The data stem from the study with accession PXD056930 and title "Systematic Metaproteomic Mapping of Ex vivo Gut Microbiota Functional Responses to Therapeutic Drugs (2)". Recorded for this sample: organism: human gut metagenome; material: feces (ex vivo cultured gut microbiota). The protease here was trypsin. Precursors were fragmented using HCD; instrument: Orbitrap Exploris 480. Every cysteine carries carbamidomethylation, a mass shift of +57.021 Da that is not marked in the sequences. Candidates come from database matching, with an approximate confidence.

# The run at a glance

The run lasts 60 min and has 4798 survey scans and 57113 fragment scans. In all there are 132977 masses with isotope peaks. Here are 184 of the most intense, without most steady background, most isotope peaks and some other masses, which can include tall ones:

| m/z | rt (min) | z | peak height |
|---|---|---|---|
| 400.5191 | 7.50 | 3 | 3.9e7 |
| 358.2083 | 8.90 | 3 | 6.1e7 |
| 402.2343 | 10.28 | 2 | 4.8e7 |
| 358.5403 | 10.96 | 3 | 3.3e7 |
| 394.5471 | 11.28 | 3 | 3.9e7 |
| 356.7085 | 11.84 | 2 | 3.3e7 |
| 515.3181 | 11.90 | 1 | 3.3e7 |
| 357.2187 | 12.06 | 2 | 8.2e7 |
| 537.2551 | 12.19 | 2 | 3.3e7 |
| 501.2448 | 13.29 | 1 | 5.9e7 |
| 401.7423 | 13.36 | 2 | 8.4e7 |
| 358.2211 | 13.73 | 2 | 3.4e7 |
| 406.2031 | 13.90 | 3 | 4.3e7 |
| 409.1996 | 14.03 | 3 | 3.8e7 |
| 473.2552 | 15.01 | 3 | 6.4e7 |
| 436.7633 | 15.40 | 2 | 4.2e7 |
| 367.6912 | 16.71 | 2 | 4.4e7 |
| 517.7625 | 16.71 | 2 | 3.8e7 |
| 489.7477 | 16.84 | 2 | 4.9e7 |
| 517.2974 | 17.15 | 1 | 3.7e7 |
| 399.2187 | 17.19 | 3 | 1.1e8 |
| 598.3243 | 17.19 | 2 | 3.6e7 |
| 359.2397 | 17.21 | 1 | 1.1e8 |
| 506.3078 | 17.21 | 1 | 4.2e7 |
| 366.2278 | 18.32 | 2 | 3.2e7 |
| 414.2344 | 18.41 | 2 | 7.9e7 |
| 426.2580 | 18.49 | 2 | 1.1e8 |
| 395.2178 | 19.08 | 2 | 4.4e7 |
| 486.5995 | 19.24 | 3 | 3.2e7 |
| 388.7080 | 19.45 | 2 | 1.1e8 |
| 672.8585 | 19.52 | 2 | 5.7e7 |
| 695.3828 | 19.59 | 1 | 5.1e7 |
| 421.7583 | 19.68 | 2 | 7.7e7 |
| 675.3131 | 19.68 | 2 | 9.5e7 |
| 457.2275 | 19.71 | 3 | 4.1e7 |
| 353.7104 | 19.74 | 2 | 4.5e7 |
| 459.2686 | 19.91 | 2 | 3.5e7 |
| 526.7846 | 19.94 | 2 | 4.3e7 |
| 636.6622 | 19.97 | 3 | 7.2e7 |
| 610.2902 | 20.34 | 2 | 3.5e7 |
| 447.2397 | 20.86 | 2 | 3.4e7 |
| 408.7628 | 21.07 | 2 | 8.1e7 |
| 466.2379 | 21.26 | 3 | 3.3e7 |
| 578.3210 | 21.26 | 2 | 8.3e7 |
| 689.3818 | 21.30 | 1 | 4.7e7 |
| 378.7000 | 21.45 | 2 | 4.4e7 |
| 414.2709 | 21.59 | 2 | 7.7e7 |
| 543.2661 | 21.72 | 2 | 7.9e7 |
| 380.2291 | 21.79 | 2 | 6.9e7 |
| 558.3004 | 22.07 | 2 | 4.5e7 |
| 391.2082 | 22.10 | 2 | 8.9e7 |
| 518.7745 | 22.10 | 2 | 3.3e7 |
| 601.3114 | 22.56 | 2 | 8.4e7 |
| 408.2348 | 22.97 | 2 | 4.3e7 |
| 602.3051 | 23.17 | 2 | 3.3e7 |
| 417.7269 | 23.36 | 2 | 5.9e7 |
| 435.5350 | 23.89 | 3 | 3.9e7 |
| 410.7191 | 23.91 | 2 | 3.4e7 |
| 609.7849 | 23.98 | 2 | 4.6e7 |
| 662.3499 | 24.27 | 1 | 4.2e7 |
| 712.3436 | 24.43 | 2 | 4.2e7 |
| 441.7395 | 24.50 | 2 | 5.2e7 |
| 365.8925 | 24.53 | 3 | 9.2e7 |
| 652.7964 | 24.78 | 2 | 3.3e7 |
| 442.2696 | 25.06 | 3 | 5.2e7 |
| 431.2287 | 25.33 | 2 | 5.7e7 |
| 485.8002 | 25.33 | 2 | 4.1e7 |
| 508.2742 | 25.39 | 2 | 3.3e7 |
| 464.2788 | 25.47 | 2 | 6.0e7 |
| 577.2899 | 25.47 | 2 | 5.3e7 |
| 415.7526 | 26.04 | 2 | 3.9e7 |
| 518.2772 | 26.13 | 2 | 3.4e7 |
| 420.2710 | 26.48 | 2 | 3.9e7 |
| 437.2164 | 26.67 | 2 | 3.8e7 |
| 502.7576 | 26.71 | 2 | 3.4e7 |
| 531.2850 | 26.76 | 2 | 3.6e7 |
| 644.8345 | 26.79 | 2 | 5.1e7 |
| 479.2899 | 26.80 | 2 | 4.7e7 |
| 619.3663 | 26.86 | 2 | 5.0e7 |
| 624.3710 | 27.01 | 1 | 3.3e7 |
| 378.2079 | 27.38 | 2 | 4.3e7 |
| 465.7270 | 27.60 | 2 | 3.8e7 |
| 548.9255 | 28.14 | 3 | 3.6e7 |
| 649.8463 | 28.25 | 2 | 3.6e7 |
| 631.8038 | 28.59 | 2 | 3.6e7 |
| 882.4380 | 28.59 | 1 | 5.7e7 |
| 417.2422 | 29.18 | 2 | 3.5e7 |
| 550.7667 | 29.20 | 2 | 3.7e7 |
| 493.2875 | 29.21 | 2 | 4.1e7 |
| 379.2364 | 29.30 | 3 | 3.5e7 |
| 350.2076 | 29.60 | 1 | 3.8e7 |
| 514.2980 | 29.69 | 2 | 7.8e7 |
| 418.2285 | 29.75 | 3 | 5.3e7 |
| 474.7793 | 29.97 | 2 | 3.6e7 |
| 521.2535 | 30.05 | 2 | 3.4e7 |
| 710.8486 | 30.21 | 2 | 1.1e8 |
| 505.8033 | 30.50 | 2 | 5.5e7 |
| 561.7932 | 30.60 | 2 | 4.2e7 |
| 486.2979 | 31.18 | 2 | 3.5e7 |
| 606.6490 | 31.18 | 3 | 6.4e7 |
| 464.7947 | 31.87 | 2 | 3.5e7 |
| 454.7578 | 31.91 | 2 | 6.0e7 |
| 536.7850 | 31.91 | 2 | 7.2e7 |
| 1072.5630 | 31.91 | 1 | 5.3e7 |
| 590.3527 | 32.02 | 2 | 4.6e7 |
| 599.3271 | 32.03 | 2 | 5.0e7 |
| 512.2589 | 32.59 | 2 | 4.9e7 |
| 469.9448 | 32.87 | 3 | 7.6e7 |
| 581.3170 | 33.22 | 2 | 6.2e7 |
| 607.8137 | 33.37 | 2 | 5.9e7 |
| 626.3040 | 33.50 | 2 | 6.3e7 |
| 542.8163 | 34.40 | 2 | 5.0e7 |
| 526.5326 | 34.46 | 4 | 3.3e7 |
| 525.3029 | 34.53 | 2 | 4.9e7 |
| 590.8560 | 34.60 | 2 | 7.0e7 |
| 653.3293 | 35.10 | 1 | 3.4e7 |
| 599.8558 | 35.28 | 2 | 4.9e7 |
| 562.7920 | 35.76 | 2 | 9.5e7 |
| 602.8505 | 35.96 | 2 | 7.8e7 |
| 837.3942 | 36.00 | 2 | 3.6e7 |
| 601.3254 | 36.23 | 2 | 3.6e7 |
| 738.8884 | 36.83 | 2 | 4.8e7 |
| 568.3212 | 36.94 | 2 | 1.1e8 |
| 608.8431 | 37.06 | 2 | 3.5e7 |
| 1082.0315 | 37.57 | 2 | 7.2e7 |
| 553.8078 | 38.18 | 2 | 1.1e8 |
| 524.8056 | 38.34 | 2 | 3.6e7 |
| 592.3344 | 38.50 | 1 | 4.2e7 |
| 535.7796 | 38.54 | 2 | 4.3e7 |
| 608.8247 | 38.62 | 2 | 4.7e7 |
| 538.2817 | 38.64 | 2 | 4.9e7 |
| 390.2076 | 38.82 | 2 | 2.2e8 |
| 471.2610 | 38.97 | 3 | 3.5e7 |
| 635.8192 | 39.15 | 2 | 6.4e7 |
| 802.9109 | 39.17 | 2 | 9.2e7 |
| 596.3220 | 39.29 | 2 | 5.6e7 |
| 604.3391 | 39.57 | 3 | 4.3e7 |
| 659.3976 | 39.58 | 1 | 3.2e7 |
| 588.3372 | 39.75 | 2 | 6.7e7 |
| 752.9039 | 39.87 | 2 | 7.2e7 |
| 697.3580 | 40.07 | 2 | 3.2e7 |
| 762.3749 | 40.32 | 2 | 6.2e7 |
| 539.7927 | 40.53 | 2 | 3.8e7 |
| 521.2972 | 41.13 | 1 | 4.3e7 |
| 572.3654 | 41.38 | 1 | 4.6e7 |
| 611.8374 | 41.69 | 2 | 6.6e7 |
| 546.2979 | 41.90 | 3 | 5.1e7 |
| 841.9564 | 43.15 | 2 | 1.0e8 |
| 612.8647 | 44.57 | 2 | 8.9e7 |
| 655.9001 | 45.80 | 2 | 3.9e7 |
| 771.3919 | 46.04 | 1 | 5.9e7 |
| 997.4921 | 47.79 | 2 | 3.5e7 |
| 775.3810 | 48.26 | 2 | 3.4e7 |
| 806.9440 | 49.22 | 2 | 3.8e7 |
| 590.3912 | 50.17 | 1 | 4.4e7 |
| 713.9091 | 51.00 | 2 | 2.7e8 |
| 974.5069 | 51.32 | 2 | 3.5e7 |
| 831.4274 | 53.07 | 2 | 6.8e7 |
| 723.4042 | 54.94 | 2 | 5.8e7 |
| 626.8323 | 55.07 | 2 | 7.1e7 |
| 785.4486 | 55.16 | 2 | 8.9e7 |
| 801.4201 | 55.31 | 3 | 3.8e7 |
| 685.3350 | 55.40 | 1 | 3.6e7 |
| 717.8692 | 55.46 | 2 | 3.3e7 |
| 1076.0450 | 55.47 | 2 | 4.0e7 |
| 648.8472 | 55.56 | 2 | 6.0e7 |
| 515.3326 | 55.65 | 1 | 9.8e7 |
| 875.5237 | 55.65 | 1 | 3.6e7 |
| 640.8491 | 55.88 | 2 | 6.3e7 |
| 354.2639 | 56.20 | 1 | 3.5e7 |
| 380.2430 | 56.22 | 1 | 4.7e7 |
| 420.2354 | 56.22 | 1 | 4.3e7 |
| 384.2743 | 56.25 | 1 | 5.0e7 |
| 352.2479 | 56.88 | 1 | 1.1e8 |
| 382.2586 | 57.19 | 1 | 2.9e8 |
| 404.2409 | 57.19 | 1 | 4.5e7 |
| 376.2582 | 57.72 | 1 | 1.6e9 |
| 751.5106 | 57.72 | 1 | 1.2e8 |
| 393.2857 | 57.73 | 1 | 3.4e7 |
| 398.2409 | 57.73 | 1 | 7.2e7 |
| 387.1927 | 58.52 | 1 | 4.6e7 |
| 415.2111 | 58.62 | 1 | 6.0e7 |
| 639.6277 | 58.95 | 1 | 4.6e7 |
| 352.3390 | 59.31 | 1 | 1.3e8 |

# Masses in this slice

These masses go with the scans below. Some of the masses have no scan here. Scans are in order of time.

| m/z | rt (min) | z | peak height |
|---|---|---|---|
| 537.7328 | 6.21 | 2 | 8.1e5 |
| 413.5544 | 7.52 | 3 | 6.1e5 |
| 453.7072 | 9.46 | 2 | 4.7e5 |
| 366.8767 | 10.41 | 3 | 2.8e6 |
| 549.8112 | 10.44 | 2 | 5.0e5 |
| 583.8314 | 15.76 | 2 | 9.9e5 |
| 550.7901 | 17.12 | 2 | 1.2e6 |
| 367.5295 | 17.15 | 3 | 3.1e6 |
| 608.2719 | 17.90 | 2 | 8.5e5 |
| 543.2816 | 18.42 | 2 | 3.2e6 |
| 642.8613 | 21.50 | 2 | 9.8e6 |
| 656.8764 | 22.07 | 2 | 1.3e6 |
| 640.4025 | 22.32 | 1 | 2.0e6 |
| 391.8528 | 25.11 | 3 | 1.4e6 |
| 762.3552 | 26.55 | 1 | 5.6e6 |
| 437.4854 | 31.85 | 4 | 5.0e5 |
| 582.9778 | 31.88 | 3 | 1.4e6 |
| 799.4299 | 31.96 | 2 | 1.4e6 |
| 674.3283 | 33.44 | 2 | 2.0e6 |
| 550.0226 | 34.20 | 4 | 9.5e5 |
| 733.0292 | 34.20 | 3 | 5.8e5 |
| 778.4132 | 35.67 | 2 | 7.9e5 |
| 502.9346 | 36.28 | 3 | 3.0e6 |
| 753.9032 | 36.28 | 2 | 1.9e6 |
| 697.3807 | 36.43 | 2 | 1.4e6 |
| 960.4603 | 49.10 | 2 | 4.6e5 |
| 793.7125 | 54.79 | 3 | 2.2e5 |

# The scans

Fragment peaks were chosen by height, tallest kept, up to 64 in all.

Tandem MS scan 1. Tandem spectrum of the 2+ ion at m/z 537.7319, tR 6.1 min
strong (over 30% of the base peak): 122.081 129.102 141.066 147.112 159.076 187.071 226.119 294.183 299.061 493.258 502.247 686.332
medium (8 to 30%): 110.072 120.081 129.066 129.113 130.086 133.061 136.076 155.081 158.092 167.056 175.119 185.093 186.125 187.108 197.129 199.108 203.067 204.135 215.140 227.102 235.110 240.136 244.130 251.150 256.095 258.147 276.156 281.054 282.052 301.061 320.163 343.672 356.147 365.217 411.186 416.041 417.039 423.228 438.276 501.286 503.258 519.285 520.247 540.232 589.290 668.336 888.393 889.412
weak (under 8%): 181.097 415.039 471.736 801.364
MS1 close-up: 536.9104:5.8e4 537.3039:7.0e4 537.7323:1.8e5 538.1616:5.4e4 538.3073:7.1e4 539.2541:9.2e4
Putative peptide: GESDPSPEEK
Conf.: 99%
Annotated peaks: 129.102 [y1-H2O], 130.086 [y1-NH3], 147.112 [y1], 159.076 [a2], 187.071 [b2], 256.095 [b3-H2O], 258.147 [y2-H2O], 276.156 [y2], 343.672 [y6++], 356.147 [int. PEE], 411.186 [int. PSPE], 502.247 [y4], 540.232 [int. PSPEE], 589.290 [y5], 668.336 [y6-H2O], 686.332 [y6], 801.364 [y7], 888.393 [y8]

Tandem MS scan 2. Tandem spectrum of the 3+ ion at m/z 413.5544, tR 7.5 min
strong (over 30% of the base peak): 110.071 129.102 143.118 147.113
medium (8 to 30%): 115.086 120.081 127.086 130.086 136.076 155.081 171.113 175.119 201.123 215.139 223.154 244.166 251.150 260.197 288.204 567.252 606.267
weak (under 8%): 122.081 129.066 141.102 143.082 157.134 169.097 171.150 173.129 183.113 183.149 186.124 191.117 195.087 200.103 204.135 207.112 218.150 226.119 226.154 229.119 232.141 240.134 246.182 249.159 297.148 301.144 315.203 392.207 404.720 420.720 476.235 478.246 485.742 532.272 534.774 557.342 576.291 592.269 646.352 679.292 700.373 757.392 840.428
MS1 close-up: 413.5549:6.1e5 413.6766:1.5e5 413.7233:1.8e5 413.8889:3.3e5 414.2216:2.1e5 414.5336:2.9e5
Putative peptide: AVVEGHNNATVK
Conf.: 99%
Annotated peaks: 110.071 [imm H], 129.102 [y1-H2O], 130.086 [y1-NH3], 143.118 [a2], 147.113 [y1], 171.113 [b2], 201.123 [y4-NH3++], 246.182 [y2], 392.207 [y7++], 420.720 [y8++], 476.235 [y9-H2O++], 534.774 [y10++], 646.352 [y6], 840.428 [y8]

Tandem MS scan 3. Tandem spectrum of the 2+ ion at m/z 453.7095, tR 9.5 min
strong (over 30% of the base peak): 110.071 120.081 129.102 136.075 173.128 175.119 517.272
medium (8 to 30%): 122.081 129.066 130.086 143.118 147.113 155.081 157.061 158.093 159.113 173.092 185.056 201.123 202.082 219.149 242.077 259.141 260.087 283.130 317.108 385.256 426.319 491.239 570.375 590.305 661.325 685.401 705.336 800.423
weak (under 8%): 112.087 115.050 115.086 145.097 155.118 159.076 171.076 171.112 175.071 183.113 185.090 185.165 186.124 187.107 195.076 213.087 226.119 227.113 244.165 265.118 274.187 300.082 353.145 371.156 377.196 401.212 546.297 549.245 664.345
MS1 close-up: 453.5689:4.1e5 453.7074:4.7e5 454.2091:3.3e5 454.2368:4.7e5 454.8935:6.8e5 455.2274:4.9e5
Putative peptide: SNDVNAMR
Conf.: 99%
Annotated peaks: 112.087 [imm R-NH3], 158.093 [y1-NH3], 175.119 [y1], 185.056 [b2-NH3], 202.082 [b2], 300.082 [b3-NH3], 317.108 [b3], 377.196 [y3], 491.239 [y4], 590.305 [y5], 705.336 [y6]

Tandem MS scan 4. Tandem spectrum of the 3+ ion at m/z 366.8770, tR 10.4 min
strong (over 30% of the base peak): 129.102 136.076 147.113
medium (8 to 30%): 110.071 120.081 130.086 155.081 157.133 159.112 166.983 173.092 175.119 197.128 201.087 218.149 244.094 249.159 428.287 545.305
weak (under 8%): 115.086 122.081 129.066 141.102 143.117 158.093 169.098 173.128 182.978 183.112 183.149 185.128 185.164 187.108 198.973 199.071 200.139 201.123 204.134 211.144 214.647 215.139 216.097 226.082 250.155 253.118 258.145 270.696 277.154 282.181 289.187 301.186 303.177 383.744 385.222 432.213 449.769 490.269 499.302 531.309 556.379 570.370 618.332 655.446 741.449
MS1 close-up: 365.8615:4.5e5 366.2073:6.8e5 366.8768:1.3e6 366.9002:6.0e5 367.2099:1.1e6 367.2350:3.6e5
Putative peptide: AENEVKPLAK
Conf.: 99%
Annotated peaks: 129.102 [y1-H2O], 130.086 [y1-NH3], 147.113 [y1], 173.092 [a2], 200.139 [y2-H2O], 201.087 [b2], 201.123 [y2-NH3], 214.647 [y4++], 218.149 [y2], 282.181 [int. PLA], 383.744 [y7-H2O++], 428.287 [y4], 449.769 [y8++], 556.379 [y5], 655.446 [y6]

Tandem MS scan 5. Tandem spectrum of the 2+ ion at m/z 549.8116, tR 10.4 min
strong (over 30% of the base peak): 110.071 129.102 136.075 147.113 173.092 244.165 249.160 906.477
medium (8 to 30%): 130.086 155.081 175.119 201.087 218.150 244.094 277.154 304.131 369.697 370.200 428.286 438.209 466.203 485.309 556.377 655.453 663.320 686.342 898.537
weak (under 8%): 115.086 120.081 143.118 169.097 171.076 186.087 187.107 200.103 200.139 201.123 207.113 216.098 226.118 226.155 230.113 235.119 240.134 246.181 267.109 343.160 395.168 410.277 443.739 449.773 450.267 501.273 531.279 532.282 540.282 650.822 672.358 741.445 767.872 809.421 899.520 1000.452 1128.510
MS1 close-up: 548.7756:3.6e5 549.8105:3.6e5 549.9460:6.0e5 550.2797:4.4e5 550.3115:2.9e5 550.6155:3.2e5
Same neutral mass as scan 4, in a different charge state and at about the same time. Shared peaks include scan 4's b2, y1, y2, y4, y5, y6 and y8++.
Putative peptide: AENEVKPLAK
Conf.: 99%
Annotated peaks: 129.102 [y1-H2O], 130.086 [y1-NH3], 147.113 [y1], 173.092 [a2], 200.139 [y2-H2O], 201.087 [b2], 201.123 [y2-NH3], 218.150 [y2], 343.160 [int. NEV], 410.277 [y4-H2O], 428.286 [y4], 449.773 [y8++], 556.377 [y5], 655.453 [y6], 898.537 [y8]

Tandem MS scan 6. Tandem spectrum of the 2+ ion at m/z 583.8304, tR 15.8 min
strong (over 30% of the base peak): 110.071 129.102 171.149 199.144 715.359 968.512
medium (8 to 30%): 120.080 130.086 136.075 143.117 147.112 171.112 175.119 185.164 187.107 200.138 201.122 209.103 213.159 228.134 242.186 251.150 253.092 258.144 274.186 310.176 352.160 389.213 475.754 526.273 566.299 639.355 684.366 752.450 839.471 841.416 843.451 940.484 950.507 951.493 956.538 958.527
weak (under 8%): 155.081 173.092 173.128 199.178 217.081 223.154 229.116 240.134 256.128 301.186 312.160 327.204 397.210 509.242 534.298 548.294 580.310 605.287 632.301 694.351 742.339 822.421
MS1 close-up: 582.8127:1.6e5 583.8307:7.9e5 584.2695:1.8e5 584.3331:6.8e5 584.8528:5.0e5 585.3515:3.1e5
Putative peptide: VVESIIHNQK
Conf.: 99%
Annotated peaks: 110.071 [imm H], 129.102 [y1-H2O], 130.086 [y1-NH3], 147.112 [y1], 171.149 [a2], 173.128 [int. SI-CO], 199.144 [b2], 201.122 [int. SI], 217.081 [int. ES], 223.154 [int. IH-CO], 229.116 [int. VE], 251.150 [int. IH], 258.144 [y2-NH3], 310.176 [b3-H2O], 389.213 [y3], 397.210 [b4-H2O], 475.754 [y8-H2O++], 509.242 [y4-NH3], 526.273 [y4], 534.298 [y9++], 639.355 [y5], 839.471 [y7], 950.507 [y8-H2O], 951.493 [y8-NH3], 968.512 [y8]

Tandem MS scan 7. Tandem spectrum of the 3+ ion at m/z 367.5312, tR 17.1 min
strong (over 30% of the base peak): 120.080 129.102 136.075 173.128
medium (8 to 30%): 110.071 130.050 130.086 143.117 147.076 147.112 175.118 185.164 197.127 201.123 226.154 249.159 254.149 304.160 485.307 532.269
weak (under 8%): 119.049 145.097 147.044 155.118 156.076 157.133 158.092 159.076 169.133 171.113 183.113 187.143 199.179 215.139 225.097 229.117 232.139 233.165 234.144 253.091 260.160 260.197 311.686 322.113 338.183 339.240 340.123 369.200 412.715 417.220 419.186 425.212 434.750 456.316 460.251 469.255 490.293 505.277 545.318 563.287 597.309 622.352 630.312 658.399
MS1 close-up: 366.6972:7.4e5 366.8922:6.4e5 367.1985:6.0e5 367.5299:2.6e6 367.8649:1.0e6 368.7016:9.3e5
Putative peptide: YLSDHPKLQ
Conf.: 95%
Annotated peaks: 110.071 [imm H], 130.050 [y1-NH3], 136.075 [imm Y], 147.076 [y1], 249.159 [a2], 260.160 [y2], 311.686 [y5++], 322.113 [int. SDH-H2O], 339.240 [int. PKL], 340.123 [int. SDH], 369.200 [y6++], 412.715 [y7++], 460.251 [y8-H2O++], 469.255 [y8++], 485.307 [y4]

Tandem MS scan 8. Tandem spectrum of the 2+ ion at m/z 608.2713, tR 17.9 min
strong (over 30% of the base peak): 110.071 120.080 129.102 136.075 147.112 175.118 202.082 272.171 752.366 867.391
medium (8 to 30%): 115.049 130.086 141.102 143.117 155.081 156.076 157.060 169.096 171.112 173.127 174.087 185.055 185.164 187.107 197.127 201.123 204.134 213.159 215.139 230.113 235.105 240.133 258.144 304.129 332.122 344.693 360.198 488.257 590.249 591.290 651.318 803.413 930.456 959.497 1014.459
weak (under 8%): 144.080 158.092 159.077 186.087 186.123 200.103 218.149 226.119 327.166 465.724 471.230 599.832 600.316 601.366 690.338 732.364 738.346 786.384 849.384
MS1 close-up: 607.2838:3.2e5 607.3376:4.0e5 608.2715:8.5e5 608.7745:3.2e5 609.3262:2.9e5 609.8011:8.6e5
Putative peptide: SNFDTYQANR
Conf.: 99%
Annotated peaks: 120.080 [imm F], 136.075 [imm Y], 158.092 [y1-NH3], 174.087 [a2], 175.118 [y1], 185.055 [b2-NH3], 202.082 [b2], 332.122 [b3-NH3], 360.198 [y3], 471.230 [y4-NH3], 488.257 [y4], 651.318 [y5], 752.366 [y6], 849.384 [y7-H2O], 867.391 [y7], 1014.459 [y8]

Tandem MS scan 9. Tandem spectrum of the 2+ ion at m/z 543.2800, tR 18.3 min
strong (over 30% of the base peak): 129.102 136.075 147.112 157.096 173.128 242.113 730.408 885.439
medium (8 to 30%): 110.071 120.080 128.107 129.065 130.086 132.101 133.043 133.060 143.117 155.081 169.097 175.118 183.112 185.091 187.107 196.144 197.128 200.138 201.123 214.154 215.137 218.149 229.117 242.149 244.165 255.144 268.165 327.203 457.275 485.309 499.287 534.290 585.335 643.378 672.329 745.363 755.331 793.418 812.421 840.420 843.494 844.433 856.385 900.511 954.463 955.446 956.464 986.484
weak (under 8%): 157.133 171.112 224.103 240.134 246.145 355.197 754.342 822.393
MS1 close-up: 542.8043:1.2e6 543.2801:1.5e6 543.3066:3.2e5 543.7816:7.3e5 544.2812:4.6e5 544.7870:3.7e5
Putative peptide: VTAERDPANL
Conf.: 99%
Annotated peaks: 132.101 [y1], 173.128 [a2], 183.112 [b2-H2O], 201.123 [b2], 229.117 [y2-NH3], 244.165 [a3], 246.145 [y2], 672.329 [b6], 812.421 [a8], 840.420 [b8], 885.439 [y8], 954.463 [b9], 986.484 [y9]

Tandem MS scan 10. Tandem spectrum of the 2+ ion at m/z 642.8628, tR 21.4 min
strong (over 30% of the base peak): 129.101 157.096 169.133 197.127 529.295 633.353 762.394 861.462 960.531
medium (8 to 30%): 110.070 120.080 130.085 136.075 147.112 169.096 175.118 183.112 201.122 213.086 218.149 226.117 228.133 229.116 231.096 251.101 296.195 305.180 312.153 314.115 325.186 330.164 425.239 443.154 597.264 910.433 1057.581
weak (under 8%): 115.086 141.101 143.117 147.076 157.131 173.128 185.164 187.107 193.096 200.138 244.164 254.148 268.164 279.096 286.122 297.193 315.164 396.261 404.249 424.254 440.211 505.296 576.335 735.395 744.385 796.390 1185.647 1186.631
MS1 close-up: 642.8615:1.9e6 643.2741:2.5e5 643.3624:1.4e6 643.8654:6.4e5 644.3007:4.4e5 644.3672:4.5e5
Putative peptide: VGAPVVEGATVSAK
Conf.: 99%
Annotated peaks: 129.101 [a2], 130.085 [y1-NH3], 141.101 [int. AP-CO], 147.112 [y1], 157.096 [b2], 169.096 [int. AP], 169.133 [int. PV-CO], 187.107 [int. VS], 197.127 [int. PV], 200.138 [a3], 201.122 [y2-NH3], 218.149 [y2], 226.117 [int. GAP], 228.133 [b3], 229.116 [int. VE], 268.164 [int. APV], 296.195 [int. PVV], 305.180 [y3], 325.186 [b4], 396.261 [a5], 404.249 [y4], 424.254 [b5], 425.239 [int. PVVE], 505.296 [y5], 529.295 [y11++], 576.335 [y6], 633.353 [y7], 744.385 [y8-H2O], 762.394 [y8], 861.462 [y9], 960.531 [y10], 1057.581 [y11], 1185.647 [y13]

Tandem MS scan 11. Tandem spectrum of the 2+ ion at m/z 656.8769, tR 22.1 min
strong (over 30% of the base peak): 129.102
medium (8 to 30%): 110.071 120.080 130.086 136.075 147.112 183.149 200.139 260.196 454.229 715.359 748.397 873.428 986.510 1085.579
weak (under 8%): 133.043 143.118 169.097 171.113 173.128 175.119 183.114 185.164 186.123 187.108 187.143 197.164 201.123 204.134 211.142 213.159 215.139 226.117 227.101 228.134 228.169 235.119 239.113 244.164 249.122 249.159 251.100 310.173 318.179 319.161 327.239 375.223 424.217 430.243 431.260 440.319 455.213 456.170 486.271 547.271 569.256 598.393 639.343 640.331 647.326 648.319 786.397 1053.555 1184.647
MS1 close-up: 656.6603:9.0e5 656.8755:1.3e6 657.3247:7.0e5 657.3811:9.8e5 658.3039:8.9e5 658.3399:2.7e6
Putative peptide: KVVISAPAGN(deam)DLK
Conf.: 95%
Annotated peaks: 129.102 [y1-H2O], 130.086 [y1-NH3], 147.112 [y1], 211.142 [b2-NH3], 226.117 [int. PAG], 228.169 [b2], 260.196 [y2], 327.239 [b3], 375.223 [y3], 440.319 [b4], 456.170 [int. PAGN(deam)D], 547.271 [y5], 569.256 [int. PAGN(deam)DL], 598.393 [b6], 715.359 [y7], 786.397 [y8], 873.428 [y9], 986.510 [y10], 1053.555 [b11], 1085.579 [y11], 1184.647 [y12]

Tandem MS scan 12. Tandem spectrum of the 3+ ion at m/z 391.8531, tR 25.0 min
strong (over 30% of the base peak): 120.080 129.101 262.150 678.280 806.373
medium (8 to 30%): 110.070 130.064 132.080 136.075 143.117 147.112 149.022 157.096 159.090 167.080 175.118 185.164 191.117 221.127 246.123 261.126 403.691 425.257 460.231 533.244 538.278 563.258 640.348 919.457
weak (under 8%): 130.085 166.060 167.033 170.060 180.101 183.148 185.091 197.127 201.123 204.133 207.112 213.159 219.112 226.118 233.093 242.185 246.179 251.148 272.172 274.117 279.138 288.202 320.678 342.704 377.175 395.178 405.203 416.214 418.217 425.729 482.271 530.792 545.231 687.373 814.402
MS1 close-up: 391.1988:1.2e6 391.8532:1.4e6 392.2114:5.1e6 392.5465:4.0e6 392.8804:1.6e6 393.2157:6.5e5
Putative peptide: EMSWSQHLR
Conf.: 55%
Competing matches: anything else (confidence 45%)
Annotated peaks: 110.070 [imm H], 159.090 [imm W], 175.118 [y1], 233.093 [a2], 288.202 [y2], 320.678 [y5++], 405.203 [y6-NH3++], 425.257 [y3], 640.348 [y5]

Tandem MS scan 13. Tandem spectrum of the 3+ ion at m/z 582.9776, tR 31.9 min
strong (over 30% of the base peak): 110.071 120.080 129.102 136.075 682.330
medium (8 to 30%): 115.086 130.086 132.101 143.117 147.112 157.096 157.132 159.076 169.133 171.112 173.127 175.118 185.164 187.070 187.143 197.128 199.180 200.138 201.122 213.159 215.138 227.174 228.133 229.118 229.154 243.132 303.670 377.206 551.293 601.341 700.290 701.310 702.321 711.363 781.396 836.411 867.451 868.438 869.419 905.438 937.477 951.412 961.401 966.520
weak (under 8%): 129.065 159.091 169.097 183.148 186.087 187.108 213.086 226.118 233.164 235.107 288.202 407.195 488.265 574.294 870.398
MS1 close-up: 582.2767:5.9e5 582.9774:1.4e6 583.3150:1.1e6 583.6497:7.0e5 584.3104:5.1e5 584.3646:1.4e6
Putative peptide: SLVHNMVVGVSEGYKK
Conf.: 99%
Annotated peaks: 110.071 [imm H], 129.102 [y1-H2O], 130.086 [y1-NH3], 136.075 [imm Y], 147.112 [y1], 173.127 [a2], 201.122 [b2], 551.293 [b5], 682.330 [b6], 711.363 [y6], 781.396 [b7], 867.451 [y8], 966.520 [y9]

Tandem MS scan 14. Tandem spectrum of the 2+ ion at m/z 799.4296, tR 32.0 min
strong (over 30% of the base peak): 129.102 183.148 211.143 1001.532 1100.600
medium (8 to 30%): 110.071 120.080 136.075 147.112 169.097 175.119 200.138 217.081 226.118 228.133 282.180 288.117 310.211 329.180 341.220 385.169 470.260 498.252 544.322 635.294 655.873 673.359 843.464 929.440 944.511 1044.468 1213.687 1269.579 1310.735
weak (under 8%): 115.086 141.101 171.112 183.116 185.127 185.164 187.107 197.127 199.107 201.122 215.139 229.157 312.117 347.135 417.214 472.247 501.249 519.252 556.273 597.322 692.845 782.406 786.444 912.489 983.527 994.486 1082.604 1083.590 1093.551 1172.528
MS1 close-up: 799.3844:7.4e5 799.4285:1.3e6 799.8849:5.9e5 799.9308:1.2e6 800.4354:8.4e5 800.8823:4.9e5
Putative peptide: TDAPIVGTGIEAQVAR
Conf.: 99%
Annotated peaks: 141.101 [int. AP-CO], 169.097 [int. AP], 171.112 [int. GI], 175.119 [y1], 183.148 [int. PI-CO], 200.138 [int. QV-CO], 211.143 [int. PI], 217.081 [b2], 228.133 [int. QV], 282.180 [int. API], 288.117 [b3], 310.211 [int. PIV], 329.180 [int. GTGI], 385.169 [b4], 470.260 [a5], 498.252 [b5], 544.322 [y5], 597.322 [b6], 655.873 [y13++], 673.359 [y6], 786.444 [y7], 843.464 [y8], 944.511 [y9], 983.527 [y10-H2O], 1001.532 [y10], 1100.600 [y11], 1213.687 [y12], 1310.735 [y13]

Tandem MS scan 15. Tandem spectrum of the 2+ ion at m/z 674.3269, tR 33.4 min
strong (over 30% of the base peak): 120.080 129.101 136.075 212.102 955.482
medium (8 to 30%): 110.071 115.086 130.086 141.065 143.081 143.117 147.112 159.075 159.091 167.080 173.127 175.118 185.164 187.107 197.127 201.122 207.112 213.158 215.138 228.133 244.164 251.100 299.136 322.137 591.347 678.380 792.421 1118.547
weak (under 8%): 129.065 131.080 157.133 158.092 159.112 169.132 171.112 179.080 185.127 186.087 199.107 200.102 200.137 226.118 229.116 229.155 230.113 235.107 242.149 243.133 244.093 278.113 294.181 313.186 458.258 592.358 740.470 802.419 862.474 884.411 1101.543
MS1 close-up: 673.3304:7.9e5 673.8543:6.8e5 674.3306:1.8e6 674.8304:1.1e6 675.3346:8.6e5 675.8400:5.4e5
Putative peptide: GTAYYNSPSLFK
Conf.: 90%
Annotated peaks: 120.080 [imm F], 129.101 [y1-H2O], 130.086 [y1-NH3], 131.080 [a2], 136.075 [imm Y], 141.065 [b2-H2O], 147.112 [y1], 159.075 [b2], 173.127 [int. SL-CO], 201.122 [int. SL], 207.112 [int. AY-CO], 212.102 [b3-H2O], 230.113 [b3], 235.107 [int. AY], 278.113 [int. YN], 294.181 [y2], 299.136 [int. NSP], 591.347 [y5], 678.380 [y6], 792.421 [y7], 955.482 [y8], 1118.547 [y9]

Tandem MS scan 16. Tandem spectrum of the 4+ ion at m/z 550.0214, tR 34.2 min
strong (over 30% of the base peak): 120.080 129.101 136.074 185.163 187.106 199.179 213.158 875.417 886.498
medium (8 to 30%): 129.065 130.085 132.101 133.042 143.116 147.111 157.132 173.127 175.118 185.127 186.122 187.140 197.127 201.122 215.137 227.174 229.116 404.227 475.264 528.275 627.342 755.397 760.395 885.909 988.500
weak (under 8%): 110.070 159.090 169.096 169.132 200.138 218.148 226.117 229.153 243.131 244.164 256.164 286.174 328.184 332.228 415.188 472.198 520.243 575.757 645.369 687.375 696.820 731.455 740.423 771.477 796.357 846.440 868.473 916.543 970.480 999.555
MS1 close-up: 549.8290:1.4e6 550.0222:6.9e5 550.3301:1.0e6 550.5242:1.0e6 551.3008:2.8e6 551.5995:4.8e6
Putative peptide: VLDVCDALEKDDYETVGKK
Conf.: 90%
Annotated peaks: 129.101 [y1-H2O], 130.085 [y1-NH3], 133.042 [imm C(cam)], 136.074 [imm Y], 147.111 [y1], 185.163 [a2], 213.158 [b2], 328.184 [b3], 332.228 [y3], 885.909 [y15++]

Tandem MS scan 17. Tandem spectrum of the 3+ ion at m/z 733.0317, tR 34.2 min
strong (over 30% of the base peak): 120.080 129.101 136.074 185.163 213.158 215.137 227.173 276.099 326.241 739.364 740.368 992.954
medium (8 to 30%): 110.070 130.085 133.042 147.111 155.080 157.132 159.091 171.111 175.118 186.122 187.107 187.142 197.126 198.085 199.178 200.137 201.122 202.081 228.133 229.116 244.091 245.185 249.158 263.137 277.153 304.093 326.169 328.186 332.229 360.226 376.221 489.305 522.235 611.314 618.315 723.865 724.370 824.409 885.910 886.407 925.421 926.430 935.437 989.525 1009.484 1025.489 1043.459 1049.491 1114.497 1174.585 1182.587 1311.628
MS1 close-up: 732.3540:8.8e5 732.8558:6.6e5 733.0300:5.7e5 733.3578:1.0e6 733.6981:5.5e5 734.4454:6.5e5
The same neutral mass as scan 16, at another charge and at about the same time. Recurring here: that scan's b2, b3, y1, y3 and y15++.
Putative peptide: VLDVCDALEKDDYETVGKK
Conf.: 90%
Annotated peaks: 129.101 [y1-H2O], 130.085 [y1-NH3], 133.042 [imm C(cam)], 136.074 [imm Y], 147.111 [y1], 185.163 [a2], 213.158 [b2], 328.186 [b3], 332.229 [y3], 739.364 [y13-H2O++], 885.910 [y15++], 886.407 [y15++ isotope], 926.430 [y16-H2O++], 935.437 [y16++], 992.954 [y17++], 1049.491 [y18++], 1182.587 [y10], 1311.628 [y11]

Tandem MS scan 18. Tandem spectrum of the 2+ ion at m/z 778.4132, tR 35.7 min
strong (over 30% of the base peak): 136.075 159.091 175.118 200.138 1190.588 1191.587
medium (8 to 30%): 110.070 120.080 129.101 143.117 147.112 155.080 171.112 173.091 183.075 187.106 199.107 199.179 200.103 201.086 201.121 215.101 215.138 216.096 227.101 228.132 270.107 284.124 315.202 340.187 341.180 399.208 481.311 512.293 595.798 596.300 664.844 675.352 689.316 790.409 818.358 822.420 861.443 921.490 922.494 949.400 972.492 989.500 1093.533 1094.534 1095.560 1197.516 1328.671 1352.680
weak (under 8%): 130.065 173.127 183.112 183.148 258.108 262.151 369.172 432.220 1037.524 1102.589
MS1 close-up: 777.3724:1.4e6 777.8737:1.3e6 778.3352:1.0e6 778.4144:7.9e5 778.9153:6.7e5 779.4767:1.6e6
Putative peptide: NLPELQAGSSIMPAK
Conf.: 99%
Annotated peaks: 129.101 [y1-H2O], 147.112 [y1], 200.138 [a2], 201.121 [y2-NH3], 228.132 [b2], 315.202 [y3], 664.844 [y13++], 790.409 [y8], 861.443 [y9], 989.500 [y10], 1093.533 [b11-NH3], 1094.534 [b11-NH3 isotope], 1102.589 [y11], 1328.671 [y13]

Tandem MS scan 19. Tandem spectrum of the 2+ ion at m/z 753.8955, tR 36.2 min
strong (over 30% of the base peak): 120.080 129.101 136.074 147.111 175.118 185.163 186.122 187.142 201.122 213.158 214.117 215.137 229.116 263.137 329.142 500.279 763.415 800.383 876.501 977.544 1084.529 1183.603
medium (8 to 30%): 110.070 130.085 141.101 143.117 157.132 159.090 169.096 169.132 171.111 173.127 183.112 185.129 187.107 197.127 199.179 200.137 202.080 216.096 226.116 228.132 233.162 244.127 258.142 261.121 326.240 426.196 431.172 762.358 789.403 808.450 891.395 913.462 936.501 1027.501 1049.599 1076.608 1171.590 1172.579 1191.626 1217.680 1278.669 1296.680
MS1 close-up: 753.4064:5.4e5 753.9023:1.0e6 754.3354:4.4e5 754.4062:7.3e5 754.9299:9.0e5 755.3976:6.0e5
Putative peptide: DLSDVTLGQFAGKR
Conf.: 99%
Annotated peaks: 120.080 [imm F], 175.118 [y1], 201.122 [a2], 229.116 [b2], 431.172 [b4], 763.415 [y7], 876.501 [y8], 977.544 [y9], 1076.608 [y10], 1278.669 [y12]

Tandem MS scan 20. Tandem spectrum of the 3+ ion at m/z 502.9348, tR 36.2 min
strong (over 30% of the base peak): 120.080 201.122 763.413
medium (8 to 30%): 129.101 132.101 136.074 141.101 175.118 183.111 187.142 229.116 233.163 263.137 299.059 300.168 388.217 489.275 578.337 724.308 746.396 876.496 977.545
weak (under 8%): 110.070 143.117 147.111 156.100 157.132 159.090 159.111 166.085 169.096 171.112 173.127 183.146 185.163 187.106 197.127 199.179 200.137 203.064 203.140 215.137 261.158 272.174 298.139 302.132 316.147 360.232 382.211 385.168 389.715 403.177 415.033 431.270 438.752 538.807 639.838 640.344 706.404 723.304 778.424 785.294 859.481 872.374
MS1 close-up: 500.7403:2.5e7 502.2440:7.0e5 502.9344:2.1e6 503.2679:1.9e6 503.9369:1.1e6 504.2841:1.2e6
The same neutral mass as scan 19, in a different charge state and at about the same time. Shared peaks include scan 19's b2, y1, y7, y8 and y9.
Putative peptide: DLSDVTLGQFAGKR
Conf.: 99%
Annotated peaks: 120.080 [imm F], 143.117 [int. LG-CO], 171.112 [int. LG], 175.118 [y1], 187.142 [int. TL-CO], 197.127 [int. TL-H2O], 201.122 [a2], 203.064 [int. SD], 215.137 [int. TL], 229.116 [b2], 298.139 [b3-H2O], 302.132 [int. SDV], 316.147 [b3], 360.232 [y3], 382.211 [y7++], 403.177 [int. SDVT], 431.270 [y4], 438.752 [y8++], 489.275 [y9++], 538.807 [y10++], 578.337 [y5], 639.838 [y12++], 640.344 [y12++ isotope], 763.413 [y7], 876.496 [y8], 977.545 [y9]

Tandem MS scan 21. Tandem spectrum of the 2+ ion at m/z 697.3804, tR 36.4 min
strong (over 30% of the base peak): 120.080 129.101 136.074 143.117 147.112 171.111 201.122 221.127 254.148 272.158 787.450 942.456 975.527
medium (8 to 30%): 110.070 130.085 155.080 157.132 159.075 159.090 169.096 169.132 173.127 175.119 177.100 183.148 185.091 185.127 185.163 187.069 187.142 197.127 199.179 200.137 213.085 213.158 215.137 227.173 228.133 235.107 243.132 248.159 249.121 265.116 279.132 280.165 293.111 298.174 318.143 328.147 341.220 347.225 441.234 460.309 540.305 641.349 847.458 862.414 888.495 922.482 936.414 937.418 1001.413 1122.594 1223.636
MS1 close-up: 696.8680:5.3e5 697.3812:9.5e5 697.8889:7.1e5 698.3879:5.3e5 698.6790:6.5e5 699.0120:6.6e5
Putative peptide: GITFSTPTEIVTK
Conf.: 99%
Annotated peaks: 120.080 [imm F], 129.101 [y1-H2O], 130.085 [y1-NH3], 143.117 [a2], 147.112 [y1], 171.111 [b2], 173.127 [int. VT-CO], 185.163 [int. IV-CO], 187.142 [int. IT-CO], 197.127 [int. IT-H2O], 201.122 [int. VT], 213.158 [int. IV], 215.137 [int. IT], 221.127 [int. TF-CO], 235.107 [int. FS], 243.132 [int. EI], 248.159 [y2], 249.121 [int. TF], 254.148 [b3-H2O], 272.158 [b3], 328.147 [int. PTE], 347.225 [y3], 441.234 [int. PTEI], 460.309 [y4], 641.349 [int. PTEIVT], 787.450 [y7], 888.495 [y8], 975.527 [y9], 1122.594 [y10], 1223.636 [y11]

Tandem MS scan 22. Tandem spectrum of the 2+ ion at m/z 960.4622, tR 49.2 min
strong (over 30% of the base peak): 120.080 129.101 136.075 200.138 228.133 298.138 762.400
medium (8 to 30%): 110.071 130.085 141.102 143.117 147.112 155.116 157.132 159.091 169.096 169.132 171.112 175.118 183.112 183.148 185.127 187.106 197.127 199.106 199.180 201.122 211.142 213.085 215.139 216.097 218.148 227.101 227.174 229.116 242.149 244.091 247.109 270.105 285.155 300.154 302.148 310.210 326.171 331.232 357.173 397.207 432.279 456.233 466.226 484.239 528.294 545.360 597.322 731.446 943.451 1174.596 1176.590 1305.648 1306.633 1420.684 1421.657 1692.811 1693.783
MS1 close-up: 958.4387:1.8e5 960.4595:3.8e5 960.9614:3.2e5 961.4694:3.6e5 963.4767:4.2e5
Putative peptide: NIGSQDMNDDVWLTLAK
Conf.: 99%
Annotated peaks: 129.101 [y1-H2O], 130.085 [y1-NH3], 147.112 [y1], 159.091 [imm W], 200.138 [a2], 201.122 [y2-NH3], 218.148 [y2], 228.133 [b2], 285.155 [b3], 331.232 [y3], 432.279 [y4], 545.360 [y5], 731.446 [y6], 1174.596 [y10], 1305.648 [y11], 1420.684 [y12], 1692.811 [y15]

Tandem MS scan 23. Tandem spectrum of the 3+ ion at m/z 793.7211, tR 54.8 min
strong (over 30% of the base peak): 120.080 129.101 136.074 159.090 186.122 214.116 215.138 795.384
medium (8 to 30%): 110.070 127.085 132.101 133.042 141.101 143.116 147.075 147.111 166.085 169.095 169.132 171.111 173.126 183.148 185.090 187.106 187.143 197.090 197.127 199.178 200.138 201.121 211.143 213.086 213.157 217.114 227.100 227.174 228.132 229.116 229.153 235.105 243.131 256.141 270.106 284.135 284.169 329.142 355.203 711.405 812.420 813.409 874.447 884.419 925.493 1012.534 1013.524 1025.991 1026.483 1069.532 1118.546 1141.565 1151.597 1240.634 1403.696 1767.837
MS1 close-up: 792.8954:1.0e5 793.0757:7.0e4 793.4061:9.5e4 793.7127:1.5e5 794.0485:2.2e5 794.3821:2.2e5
Putative peptide: NVDPWGGSYYVESLTNELAHK
Conf.: 90%
Annotated peaks: 110.070 [imm H], 129.101 [y1-H2O], 136.074 [imm Y], 147.111 [y1], 159.090 [imm W], 173.126 [int. SL-CO], 185.090 [int. DP-CO], 186.122 [a2], 187.143 [int. LT-CO], 197.090 [b2-NH3], 197.127 [int. LT-H2O], 201.121 [int. SL], 213.086 [int. DP], 214.116 [b2], 215.138 [int. LT], 229.116 [int. VE], 243.131 [int. EL], 256.141 [int. PW-CO], 284.135 [int. PW], 284.169 [y2], 329.142 [b3], 355.203 [y3], 795.384 [y7-NH3], 812.420 [y7], 884.419 [y16++], 925.493 [y8], 1012.534 [y9], 1025.991 [y18++], 1141.565 [y10], 1240.634 [y11], 1403.696 [y12], 1767.837 [y16]

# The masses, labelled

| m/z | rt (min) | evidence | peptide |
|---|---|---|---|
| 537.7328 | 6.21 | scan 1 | GESDPSPEEK |
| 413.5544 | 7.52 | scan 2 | AVVEGHNNATVK |
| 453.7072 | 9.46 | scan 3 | SNDVNAMR |
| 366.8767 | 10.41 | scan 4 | AENEVKPLAK |
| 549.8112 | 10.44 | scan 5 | AENEVKPLAK |
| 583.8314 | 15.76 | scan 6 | VVESIIHNQK |
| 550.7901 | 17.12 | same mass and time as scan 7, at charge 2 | YLSDHPKLQ |
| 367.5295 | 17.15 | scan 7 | YLSDHPKLQ |
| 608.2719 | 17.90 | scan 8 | SNFDTYQANR |
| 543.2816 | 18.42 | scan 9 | VTAERDPANL |
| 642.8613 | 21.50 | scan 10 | VGAPVVEGATVSAK |
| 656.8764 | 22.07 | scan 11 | KVVISAPAGN(deam)DLK |
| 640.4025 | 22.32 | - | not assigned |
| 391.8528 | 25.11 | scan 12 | EMSWSQHLR (uncertain) |
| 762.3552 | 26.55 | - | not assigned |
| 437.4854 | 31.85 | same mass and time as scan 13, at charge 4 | SLVHNMVVGVSEGYKK |
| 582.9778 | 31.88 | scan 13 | SLVHNMVVGVSEGYKK |
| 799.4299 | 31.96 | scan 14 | TDAPIVGTGIEAQVAR |
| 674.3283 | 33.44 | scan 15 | GTAYYNSPSLFK |
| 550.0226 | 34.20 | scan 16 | VLDVCDALEKDDYETVGKK |
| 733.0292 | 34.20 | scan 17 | VLDVCDALEKDDYETVGKK |
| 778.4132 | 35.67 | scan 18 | NLPELQAGSSIMPAK |
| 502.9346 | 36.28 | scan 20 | DLSDVTLGQFAGKR |
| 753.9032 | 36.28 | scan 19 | DLSDVTLGQFAGKR |
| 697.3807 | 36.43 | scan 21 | GITFSTPTEIVTK |
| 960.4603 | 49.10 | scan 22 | NIGSQDMNDDVWLTLAK |
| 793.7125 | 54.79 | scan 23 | NVDPWGGSYYVESLTNELAHK |